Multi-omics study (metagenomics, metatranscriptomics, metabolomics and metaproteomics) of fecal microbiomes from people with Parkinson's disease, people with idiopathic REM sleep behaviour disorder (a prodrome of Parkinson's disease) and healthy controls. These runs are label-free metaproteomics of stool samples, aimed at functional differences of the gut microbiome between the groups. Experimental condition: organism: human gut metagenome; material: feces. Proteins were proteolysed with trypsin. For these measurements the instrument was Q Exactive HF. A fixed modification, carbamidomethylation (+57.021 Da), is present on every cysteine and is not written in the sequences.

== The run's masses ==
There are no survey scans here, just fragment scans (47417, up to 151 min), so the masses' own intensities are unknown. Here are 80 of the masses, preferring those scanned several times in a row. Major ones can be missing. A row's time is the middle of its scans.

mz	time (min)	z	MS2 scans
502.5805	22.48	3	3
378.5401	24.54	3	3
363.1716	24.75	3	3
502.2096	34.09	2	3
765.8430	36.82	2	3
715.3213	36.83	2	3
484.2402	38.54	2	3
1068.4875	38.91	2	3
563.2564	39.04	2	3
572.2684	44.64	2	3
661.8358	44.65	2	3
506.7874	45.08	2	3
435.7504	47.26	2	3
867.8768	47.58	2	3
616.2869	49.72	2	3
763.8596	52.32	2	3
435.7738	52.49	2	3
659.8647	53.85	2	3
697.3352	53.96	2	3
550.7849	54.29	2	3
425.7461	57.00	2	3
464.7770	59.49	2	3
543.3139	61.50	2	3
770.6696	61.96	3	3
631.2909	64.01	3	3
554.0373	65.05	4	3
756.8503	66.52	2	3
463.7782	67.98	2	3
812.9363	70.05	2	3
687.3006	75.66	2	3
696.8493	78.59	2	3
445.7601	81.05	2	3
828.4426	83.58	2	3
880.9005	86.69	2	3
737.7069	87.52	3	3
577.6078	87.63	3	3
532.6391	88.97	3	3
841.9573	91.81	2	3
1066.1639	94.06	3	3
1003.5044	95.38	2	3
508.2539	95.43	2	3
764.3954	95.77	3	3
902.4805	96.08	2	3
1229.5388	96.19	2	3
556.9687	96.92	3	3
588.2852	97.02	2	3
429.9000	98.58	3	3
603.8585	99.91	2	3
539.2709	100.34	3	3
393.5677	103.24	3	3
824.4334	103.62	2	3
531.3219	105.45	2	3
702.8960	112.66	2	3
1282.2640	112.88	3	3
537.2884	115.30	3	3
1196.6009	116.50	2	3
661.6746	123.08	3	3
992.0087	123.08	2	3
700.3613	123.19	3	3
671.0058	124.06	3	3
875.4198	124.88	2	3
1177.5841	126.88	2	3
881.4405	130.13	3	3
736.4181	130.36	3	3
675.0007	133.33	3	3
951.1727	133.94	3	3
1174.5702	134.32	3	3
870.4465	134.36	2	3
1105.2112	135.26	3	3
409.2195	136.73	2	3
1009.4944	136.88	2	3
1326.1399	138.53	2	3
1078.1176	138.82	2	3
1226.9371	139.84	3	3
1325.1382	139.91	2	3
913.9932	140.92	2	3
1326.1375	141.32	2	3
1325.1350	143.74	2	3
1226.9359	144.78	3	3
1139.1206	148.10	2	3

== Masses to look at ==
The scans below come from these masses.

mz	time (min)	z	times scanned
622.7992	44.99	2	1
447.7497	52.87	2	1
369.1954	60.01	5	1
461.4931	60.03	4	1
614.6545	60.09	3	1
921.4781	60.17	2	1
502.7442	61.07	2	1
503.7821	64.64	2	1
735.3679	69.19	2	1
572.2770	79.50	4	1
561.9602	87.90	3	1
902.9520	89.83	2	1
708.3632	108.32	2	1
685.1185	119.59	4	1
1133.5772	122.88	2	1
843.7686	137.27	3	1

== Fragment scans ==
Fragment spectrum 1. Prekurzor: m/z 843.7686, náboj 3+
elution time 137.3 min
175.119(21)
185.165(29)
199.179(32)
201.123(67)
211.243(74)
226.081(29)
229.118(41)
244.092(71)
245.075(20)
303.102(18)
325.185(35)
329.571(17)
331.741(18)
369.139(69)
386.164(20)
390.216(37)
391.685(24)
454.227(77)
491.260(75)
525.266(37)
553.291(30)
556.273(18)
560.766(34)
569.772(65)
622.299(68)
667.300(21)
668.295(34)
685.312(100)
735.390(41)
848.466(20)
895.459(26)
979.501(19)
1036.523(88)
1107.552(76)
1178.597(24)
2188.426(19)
Call: QEQVEAPLNEVLAAGMILMTGWK via the M+1 peak 99%
Fragment assignments:
201.123	int. VE-CO
226.081	int. NE-H2O
229.118	int. VE
244.092	int. NE
325.185	int. PLN
369.139	b3-NH3
386.164	b3
390.216	y3
454.227	int. PLNE
491.260	y4
553.291	int. PLNEV
622.299	y5
667.300	b6-H2O
668.295	b6-NH3
685.312	b6
735.390	y6
848.466	y7
895.459	b8
979.501	y8
1036.523	y9
1107.552	y10
1178.597	y11

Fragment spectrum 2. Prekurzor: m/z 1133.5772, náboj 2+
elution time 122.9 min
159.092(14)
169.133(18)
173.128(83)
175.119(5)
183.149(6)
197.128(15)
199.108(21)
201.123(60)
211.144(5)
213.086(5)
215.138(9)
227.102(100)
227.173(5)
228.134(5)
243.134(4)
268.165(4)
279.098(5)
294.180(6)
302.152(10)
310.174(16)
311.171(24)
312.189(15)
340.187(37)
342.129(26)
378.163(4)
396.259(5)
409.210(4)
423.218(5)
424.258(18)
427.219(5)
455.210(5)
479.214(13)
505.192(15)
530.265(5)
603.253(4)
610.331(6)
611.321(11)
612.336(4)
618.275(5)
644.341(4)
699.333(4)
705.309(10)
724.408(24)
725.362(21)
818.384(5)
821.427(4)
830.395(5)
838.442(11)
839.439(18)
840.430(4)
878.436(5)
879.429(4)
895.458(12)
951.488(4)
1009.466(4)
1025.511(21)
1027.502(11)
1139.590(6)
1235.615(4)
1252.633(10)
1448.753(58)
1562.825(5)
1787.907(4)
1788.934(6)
Call: TVYDPEIPVNIWDLGMIYK 99%
Fragment assignments:
159.092	imm. W
169.133	int. PV-CO
173.128	a2
183.149	int. IP-CO
197.128	int. PV
199.108	int. PE-CO
201.123	b2
211.144	int. IP
213.086	int. DP
215.138	int. EI-CO
227.102	int. PE
228.134	int. NI
243.134	int. EI
279.098	int. YD
302.152	int. LGM
310.174	y2
311.171	int. PVN
340.187	int. PEI
342.129	int. DPE
378.163	int. VYD
455.210	int. DPEI
479.214	b4
505.192	int. YDPE
610.331	int. PVNIW
611.321	y5
705.309	b6
724.408	y6
725.362	int. PVNIWD
818.384	b7
821.427	y7-H2O
839.439	y7
1025.511	y8
1235.615	y10-NH3
1252.633	y10
1448.753	y12
1787.907	y15

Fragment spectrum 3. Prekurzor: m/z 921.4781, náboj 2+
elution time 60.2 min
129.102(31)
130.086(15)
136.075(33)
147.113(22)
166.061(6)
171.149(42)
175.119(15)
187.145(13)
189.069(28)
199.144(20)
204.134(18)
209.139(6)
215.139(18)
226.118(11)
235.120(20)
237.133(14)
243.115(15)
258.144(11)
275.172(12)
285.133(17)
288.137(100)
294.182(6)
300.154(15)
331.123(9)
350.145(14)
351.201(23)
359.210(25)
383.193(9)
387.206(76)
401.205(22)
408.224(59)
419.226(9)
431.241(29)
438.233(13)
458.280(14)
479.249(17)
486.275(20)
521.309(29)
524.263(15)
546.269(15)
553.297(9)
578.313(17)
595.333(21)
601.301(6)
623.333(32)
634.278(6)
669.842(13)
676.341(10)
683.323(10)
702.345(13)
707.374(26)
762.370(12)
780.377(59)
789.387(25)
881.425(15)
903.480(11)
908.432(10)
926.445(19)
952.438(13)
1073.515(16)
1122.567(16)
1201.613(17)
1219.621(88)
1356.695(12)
Call: GMVVVHPGAITPHDHFK 99%
Fragment assignments:
129.102	y1-H2O
130.086	y1-NH3
147.113	y1
171.149	int. VV-CO
187.145	int. IT-CO
189.069	b2
199.144	int. VV
209.139	int. VH-CO
215.139	int. IT
226.118	int. PGA
235.120	int. HP
237.133	int. VH
285.133	int. HF
288.137	b3
294.182	y2
350.145	int. PHD
359.210	a4
387.206	b4
431.241	y3
458.280	a5
486.275	b5
546.269	y4
623.333	b6
669.842	y12-H2O^2
683.323	y5
762.370	y6-H2O
780.377	y6
881.425	y7
1122.567	y10
1201.613	y11-H2O
1219.621	y11

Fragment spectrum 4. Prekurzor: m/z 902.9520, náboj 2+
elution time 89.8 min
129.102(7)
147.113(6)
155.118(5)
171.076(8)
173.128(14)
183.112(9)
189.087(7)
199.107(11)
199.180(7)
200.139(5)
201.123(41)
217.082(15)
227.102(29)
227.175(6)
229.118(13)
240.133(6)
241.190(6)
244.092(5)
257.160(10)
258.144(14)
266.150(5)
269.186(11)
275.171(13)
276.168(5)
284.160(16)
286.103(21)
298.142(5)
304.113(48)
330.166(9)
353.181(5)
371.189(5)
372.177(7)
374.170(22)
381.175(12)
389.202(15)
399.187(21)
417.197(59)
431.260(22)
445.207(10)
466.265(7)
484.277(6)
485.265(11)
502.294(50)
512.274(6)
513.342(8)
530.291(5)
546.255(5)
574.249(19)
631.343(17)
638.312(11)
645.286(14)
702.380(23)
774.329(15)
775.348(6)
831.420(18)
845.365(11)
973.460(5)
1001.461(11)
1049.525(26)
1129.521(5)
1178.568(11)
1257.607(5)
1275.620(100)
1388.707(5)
Call: LSTDLPEFAEAEAGVQK 99%
Fragment assignments:
129.102	y1-H2O
147.113	y1
171.076	int. ST-H2O
173.128	a2
183.112	b2-H2O
189.087	int. ST
199.107	int. PE-CO
201.123	b2
217.082	int. TD
227.102	int. PE
229.118	int. DL
257.160	y2-H2O
258.144	y2-NH3
275.171	y2
284.160	b3-H2O
286.103	int. STD-H2O
304.113	int. STD
330.166	int. TDL
374.170	int. PEF
389.202	a4
399.187	b4-H2O
417.197	b4
431.260	y4
445.207	int. PEFA
502.294	y5
512.274	b5-H2O
574.249	int. PEFAE
631.343	y6
638.312	y12^2
645.286	int. PEFAEA
702.380	y7
831.420	y8
1049.525	y10
1178.568	y11
1257.607	y12-H2O
1275.620	y12
1388.707	y13

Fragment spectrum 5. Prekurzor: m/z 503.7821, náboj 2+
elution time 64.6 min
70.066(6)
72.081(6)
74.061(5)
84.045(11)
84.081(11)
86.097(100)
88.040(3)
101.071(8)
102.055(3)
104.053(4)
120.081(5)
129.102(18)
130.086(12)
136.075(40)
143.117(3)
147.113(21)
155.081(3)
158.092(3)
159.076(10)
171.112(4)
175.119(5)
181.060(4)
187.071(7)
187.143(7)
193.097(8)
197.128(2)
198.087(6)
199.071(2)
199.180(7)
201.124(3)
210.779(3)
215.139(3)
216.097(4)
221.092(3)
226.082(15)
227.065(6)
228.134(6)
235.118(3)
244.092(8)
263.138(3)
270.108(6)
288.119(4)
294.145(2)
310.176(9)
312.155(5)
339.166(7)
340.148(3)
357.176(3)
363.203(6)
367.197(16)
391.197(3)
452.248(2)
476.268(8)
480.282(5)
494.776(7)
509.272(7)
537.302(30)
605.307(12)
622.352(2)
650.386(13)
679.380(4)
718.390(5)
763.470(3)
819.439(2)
Call: QDIIGLGYK 99%
Fragment assignments:
84.045	imm. Q-NH3
84.081	imm. K-NH3
86.097	imm. L/I
88.040	imm. D
101.071	a1
129.102	y1-H2O
130.086	y1-NH3
136.075	imm. Y
143.117	int. IG-CO
147.113	y1
171.112	int. IG
193.097	int. GY-CO
216.097	a2
221.092	int. GY
226.082	b2-H2O
227.065	b2-NH3
228.134	int. GLG
244.092	b2
310.176	y2
339.166	b3-H2O
340.148	b3-NH3
357.176	b3
367.197	y3
391.197	int. GLGY
452.248	b4-H2O
480.282	y4
494.776	p-H2O^2
509.272	b5-H2O
537.302	y5
622.352	b6-H2O
650.386	y6
679.380	b7-H2O
763.470	y7

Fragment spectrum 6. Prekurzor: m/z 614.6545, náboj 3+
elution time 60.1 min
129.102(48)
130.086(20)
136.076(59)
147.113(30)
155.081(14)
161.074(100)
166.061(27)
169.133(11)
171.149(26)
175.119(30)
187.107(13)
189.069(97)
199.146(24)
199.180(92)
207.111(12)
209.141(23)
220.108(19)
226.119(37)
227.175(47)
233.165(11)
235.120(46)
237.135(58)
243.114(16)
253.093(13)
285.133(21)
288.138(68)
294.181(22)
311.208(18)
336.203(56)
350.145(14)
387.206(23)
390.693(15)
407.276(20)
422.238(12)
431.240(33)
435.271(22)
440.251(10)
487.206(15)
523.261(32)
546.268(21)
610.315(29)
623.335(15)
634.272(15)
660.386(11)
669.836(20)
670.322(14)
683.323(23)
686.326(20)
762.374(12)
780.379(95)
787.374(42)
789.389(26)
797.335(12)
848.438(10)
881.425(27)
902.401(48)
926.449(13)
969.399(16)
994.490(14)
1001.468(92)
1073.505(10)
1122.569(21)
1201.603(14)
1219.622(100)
Same neutral mass as scan 3, in a different charge state and at about the same time. The peaks in common include that scan's y2, y3, y4, y5, y6, y7, y10 and y11.
Call: GMVVVHPGAITPHDHFK 99%
Fragment assignments:
129.102	y1-H2O
130.086	y1-NH3
147.113	y1
155.081	int. PG
161.074	a2
171.149	int. VV-CO
189.069	b2
199.146	int. VV
209.141	int. VH-CO
226.119	int. PGA
235.120	int. HP
237.135	int. VH
253.093	int. HD
285.133	int. HF
288.138	b3
294.181	y2
336.203	int. VVH
350.145	int. PHD
387.206	b4
390.693	y6^2
431.240	y3
435.271	int. VVVH
440.251	int. PGAIT
487.206	int. PHDH
546.268	y4
610.315	y11^2
623.335	b6
634.272	int. PHDHF
669.836	y12-H2O^2
683.323	y5
762.374	y6-H2O
780.379	y6
848.438	b9
881.425	y7
1122.569	y10
1201.603	y11-H2O
1219.622	y11
Apparently also in the isolation window: IIVDTYGGYAR (2+), giving y1 175.119, b2 227.175, y5 523.261, y6 686.326, y7 787.374, y8 902.401, y9 1001.468

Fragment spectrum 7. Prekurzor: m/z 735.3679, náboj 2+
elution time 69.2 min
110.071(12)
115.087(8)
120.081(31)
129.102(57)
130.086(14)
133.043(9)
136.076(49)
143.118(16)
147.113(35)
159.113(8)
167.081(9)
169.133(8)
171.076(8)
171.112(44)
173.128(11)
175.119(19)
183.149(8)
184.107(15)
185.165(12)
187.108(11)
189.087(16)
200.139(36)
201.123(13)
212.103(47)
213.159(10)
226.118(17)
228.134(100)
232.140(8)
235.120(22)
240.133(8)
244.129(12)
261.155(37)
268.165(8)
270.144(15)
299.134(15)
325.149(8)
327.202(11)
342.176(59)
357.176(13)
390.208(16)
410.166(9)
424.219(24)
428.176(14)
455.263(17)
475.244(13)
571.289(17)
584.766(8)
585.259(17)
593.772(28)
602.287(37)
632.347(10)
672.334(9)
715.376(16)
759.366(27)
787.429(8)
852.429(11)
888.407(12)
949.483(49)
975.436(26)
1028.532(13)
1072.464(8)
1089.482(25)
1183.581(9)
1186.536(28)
Call: IGLPNSESTFYNK 99%
Fragment assignments:
120.081	imm. F
129.102	y1-H2O
130.086	y1-NH3
136.076	imm. Y
143.118	a2
147.113	y1
171.112	b2
244.129	y2-NH3
261.155	y2
268.165	int. GLP
299.134	int. PNS
424.219	y3
428.176	int. PNSE
571.289	y4
584.766	y10-H2O^2
585.259	y10-NH3^2
593.772	y10^2
672.334	y5
759.366	y6
888.407	y7
975.436	y8
1072.464	y9-NH3
1089.482	y9
1186.536	y10

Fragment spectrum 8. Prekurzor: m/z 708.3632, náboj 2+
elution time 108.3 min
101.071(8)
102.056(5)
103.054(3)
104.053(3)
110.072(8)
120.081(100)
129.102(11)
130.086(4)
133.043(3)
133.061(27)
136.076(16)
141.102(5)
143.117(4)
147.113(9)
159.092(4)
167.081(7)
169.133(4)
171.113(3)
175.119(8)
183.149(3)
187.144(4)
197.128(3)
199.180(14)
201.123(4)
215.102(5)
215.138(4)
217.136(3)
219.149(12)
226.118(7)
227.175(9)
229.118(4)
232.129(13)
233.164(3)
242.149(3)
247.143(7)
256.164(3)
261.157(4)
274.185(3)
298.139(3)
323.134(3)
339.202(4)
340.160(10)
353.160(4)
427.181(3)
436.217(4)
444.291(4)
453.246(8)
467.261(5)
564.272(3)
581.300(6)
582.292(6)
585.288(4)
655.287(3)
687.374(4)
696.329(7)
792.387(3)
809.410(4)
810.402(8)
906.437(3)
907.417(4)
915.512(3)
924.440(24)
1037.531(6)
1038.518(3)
Call: NPQLQDLDIFVN 99%
Fragment assignments:
101.071	imm. Q
120.081	imm. F
133.061	y1
201.123	int. DL-CO
215.102	y2-NH3
219.149	int. FV-CO
226.118	int. PQ
229.118	int. DL
232.129	y2
233.164	int. IF-CO
242.149	int. QL
247.143	int. FV
261.157	int. IF
323.134	b3-NH3
339.202	int. PQL
340.160	b3
436.217	b4-NH3
453.246	b4
467.261	int. PQLQ
564.272	b5-NH3
581.300	b5
696.329	b6
792.387	b7-NH3
809.410	b7
906.437	b8-H2O
907.417	b8-NH3
924.440	b8
1037.531	b9

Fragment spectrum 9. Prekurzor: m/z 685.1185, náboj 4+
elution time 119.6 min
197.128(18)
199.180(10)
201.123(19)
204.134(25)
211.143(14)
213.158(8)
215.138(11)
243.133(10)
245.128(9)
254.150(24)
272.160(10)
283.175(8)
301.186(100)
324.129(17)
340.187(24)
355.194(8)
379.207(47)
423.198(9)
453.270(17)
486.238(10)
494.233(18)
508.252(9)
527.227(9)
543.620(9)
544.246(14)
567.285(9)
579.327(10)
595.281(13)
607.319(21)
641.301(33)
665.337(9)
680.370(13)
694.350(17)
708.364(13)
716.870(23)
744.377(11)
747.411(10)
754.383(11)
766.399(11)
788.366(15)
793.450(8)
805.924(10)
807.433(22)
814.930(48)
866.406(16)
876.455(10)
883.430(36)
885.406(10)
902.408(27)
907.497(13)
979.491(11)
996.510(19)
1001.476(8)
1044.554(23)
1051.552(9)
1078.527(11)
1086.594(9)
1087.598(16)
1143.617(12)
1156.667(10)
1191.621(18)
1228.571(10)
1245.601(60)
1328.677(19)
Call: VGNCLPLELIPVGTMVHNIELHPGK 98%
Fragment assignments:
197.128	int. PV
204.134	y2
211.143	int. LP
215.138	int. LE-CO
243.133	int. LE
254.150	int. PVG
283.175	y3-H2O
301.186	y3
340.187	int. PLE
355.194	int. PVGT
453.270	int. LPLE
486.238	int. PVGTM
494.233	int. HNIE
527.227	b5-NH3
543.620	y15^3
544.246	b5
641.301	b6
680.370	y6
708.364	y13-NH3^2
716.870	y13^2
754.383	b7
766.399	y14^2
793.450	y7
805.924	y15-H2O^2
814.930	y15^2
866.406	b8-NH3
883.430	b8
907.497	y8
979.491	b9-NH3
996.510	b9
1044.554	y9
1143.617	y10

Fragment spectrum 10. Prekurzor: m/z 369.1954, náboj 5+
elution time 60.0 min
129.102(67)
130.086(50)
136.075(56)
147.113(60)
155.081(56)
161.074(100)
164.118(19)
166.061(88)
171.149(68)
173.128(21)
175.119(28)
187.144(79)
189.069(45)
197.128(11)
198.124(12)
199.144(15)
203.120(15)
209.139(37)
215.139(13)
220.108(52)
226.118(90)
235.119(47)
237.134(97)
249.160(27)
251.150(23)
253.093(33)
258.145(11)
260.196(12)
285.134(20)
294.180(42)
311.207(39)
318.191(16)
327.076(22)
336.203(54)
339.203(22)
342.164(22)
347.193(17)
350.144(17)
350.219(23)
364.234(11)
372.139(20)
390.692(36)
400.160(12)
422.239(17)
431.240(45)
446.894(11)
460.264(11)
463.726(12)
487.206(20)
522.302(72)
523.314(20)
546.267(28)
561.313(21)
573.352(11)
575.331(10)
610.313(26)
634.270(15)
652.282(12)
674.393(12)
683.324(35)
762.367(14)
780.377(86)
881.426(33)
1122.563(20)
Same neutral mass as scan 3, at another charge and at about the same time. The peaks in common include that scan's y1, y2, y3, y4, y5, y6, y7 and y10.
Call: GMVVVHPGAITPHDHFK 99%
Fragment assignments:
129.102	y1-H2O
130.086	y1-NH3
147.113	y1
161.074	a2
189.069	b2
226.118	int. PGA
294.180	y2
336.203	int. VVH
339.203	int. PGAI
342.164	y5^2
350.144	int. PHD
390.692	y6^2
400.160	int. DHF
431.240	y3
487.206	int. PHDH
546.267	y4
610.313	y11^2
634.270	int. PHDHF
683.324	y5
762.367	y6-H2O
780.377	y6
881.426	y7
1122.563	y10

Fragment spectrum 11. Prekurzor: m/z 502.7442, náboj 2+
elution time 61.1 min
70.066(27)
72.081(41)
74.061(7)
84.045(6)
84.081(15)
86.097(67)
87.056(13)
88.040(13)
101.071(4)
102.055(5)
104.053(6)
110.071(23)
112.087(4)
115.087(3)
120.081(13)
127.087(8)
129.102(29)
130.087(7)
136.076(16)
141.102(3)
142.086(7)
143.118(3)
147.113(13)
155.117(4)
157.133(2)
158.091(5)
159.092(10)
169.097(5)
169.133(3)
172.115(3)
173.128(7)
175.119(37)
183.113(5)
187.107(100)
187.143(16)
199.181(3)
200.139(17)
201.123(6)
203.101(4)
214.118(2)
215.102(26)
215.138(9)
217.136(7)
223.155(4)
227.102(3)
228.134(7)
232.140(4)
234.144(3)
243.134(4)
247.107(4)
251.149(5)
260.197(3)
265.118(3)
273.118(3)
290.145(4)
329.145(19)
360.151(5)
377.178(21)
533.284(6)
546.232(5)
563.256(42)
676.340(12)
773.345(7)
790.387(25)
Call: DVNLWSDR 95%
Fragment assignments:
72.081	imm. V
86.097	imm. L/I
87.056	imm. N
88.040	a1
112.087	imm. R-NH3
158.091	y1-NH3
159.092	imm. W
175.119	y1
187.107	a2
200.139	int. NL-CO
214.118	int. VN
215.102	b2
228.134	int. NL
273.118	y2-NH3
290.145	y2
329.145	b3
360.151	y3-NH3
377.178	y3
546.232	y4-NH3
563.256	y4
676.340	y5
790.387	y6

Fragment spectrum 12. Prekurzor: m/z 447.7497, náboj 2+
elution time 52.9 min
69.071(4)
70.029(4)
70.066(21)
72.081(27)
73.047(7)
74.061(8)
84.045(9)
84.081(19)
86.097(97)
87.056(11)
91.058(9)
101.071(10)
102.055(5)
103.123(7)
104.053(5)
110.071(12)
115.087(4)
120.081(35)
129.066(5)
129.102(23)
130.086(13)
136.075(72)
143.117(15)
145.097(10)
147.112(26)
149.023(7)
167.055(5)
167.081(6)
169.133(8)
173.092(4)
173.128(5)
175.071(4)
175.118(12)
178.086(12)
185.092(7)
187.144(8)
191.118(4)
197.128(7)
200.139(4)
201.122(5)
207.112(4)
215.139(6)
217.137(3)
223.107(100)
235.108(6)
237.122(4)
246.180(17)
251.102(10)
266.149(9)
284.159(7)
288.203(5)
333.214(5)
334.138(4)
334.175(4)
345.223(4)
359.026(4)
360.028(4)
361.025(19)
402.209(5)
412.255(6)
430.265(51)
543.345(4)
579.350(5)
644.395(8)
Call: SYTIPSVK 99%
Fragment assignments:
70.066	imm. P
72.081	imm. V
74.061	imm. T
84.081	imm. K-NH3
86.097	imm. L/I
129.102	y1-H2O
130.086	y1-NH3
136.075	imm. Y
147.112	y1
167.081	int. PS-H2O
185.092	int. PS
187.144	int. TI-CO
197.128	int. TI-H2O
215.139	int. TI
223.107	a2
246.180	y2
251.102	b2
266.149	int. PSV-H2O
284.159	int. PSV
333.214	y3
334.138	b3-H2O
412.255	y4-H2O
430.265	y4
543.345	y5
644.395	y6

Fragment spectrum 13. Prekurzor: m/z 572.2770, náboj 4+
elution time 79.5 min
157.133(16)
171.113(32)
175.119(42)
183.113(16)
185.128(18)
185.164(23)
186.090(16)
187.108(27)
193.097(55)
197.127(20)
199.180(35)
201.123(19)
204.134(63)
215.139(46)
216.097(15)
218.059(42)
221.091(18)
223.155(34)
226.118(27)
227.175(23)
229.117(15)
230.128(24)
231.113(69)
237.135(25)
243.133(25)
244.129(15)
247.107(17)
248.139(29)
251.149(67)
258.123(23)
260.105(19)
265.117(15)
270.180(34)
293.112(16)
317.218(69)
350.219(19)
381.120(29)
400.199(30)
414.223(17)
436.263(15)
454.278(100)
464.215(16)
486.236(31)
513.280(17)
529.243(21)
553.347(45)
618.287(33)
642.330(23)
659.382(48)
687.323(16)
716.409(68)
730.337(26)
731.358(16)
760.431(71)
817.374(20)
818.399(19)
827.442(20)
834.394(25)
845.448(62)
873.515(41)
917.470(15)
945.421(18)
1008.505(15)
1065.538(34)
Call: QFLDKDSQVCGYEYVHLGK 99%
Fragment assignments:
187.108	y2-NH3
204.134	y2
248.139	a2
258.123	b2-H2O
317.218	y3
350.219	int. VHL
381.120	int. CGY
400.199	int. YVH
414.223	y7-H2O^2
436.263	y4-H2O
454.278	y4
486.236	b4-H2O
513.280	int. YVHL
529.243	int. EYVH
553.347	y5
716.409	y6
730.337	b6-NH3
817.374	b7-NH3
827.442	y7-H2O
834.394	b7
845.448	y7
945.421	b8-NH3
1008.505	y8
1065.538	y9

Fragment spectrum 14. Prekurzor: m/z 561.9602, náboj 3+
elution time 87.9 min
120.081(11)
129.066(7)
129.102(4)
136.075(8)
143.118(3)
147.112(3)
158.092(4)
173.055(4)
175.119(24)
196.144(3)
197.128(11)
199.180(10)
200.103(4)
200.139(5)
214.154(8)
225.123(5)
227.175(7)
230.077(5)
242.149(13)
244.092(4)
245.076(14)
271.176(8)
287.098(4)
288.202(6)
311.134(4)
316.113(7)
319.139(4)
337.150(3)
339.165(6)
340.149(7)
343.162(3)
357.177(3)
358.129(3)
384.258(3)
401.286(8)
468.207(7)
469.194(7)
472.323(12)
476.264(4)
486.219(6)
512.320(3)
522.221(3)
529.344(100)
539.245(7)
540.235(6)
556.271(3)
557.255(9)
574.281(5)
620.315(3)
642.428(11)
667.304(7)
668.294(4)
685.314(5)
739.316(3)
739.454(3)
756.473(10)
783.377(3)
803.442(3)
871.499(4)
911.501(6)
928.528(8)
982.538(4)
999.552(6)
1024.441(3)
Call: QLDEAQAGDNIGALLR 99%
Fragment assignments:
129.066	int. AG
158.092	y1-NH3
173.055	int. GD
175.119	y1
199.180	int. LL-CO
200.103	int. AQ
214.154	a2
225.123	b2-NH3
227.175	int. LL
230.077	int. DN
242.149	b2
244.092	int. AGD
245.076	int. DE
271.176	y2-NH3
287.098	int. GDN
288.202	y2
316.113	int. DEA
339.165	b3-H2O
340.149	b3-NH3
343.162	int. DNI
357.177	b3
384.258	y3-NH3
401.286	y3
468.207	b4-H2O
469.194	b4-NH3
472.323	y4
486.219	b4
512.320	y5-NH3
529.344	y5
539.245	b5-H2O
557.255	b5
642.428	y6
667.304	b6-H2O
668.294	b6-NH3
685.314	b6
756.473	y7
871.499	y8
911.501	y9-NH3
928.528	y9
982.538	y10-NH3
999.552	y10
1024.441	b10-H2O

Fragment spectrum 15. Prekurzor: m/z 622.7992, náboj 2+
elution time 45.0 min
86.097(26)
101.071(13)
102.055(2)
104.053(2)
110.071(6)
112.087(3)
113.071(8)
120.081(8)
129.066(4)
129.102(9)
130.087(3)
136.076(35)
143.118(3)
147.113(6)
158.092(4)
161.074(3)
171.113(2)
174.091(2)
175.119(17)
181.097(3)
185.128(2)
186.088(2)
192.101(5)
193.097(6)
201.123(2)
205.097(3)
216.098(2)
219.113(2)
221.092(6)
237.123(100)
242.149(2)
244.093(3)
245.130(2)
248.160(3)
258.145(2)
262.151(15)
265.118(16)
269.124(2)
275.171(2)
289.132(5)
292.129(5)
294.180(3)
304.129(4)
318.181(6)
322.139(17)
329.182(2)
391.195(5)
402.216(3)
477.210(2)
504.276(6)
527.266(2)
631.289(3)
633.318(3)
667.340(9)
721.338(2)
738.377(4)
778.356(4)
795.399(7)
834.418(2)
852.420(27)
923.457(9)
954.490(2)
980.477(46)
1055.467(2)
Call: TYGAGGAYIESR 99%
Fragment assignments:
86.097	imm. L/I
101.071	int. GA-CO
102.055	imm. E
112.087	imm. R-NH3
129.066	int. GA
136.076	imm. Y
158.092	y1-NH3
175.119	y1
186.088	int. GAG
193.097	int. YG-CO
221.092	int. YG
237.123	a2
262.151	y2
265.118	b2
292.129	int. YGA
304.129	b3-H2O
322.139	b3
391.195	y3
504.276	y4
667.340	y5
738.377	y6
795.399	y7
852.420	y8
923.457	y9
980.477	y10

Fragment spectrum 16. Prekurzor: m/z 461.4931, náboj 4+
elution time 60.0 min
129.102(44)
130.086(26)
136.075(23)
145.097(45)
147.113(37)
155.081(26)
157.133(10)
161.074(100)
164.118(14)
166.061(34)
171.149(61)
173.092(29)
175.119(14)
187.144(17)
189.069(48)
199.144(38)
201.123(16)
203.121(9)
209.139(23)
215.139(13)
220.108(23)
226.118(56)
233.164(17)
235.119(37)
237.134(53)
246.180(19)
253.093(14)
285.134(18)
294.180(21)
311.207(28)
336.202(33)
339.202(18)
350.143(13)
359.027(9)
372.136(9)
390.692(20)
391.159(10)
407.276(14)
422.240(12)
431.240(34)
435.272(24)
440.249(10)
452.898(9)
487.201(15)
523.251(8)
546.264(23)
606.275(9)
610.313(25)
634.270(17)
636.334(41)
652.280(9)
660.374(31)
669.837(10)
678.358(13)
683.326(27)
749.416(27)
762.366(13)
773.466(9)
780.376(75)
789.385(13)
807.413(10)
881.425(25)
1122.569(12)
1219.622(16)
Call: GMVVVHPGAITPHDHFK via the M+1 peak 99%
Fragment assignments:
129.102	y1-H2O
130.086	y1-NH3
147.113	y1
161.074	a2
189.069	b2
226.118	int. PGA
294.180	y2
336.202	int. VVH
339.202	int. PGAI
350.143	int. PHD
390.692	y6^2
431.240	y3
435.272	int. VVVH
440.249	int. PGAIT
452.898	y12^3
487.201	int. PHDH
546.264	y4
610.313	y11^2
634.270	int. PHDHF
669.837	y12-H2O^2
683.326	y5
762.366	y6-H2O
780.376	y6
881.425	y7
1122.569	y10
1219.622	y11

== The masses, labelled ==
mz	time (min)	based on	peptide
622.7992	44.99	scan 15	TYGAGGAYIESR
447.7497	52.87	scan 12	SYTIPSVK
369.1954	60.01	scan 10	GMVVVHPGAITPHDHFK
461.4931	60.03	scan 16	GMVVVHPGAITPHDHFK via the M+1 peak
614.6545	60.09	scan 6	GMVVVHPGAITPHDHFK
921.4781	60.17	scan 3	GMVVVHPGAITPHDHFK
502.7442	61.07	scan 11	DVNLWSDR
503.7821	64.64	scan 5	QDIIGLGYK
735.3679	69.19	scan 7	IGLPNSESTFYNK
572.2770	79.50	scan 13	QFLDKDSQVCGYEYVHLGK
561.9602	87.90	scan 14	QLDEAQAGDNIGALLR
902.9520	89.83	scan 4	LSTDLPEFAEAEAGVQK
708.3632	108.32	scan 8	NPQLQDLDIFVN
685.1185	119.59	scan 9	VGNCLPLELIPVGTMVHNIELHPGK
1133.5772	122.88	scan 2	TVYDPEIPVNIWDLGMIYK
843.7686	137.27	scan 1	QEQVEAPLNEVLAAGMILMTGWK via the M+1 peak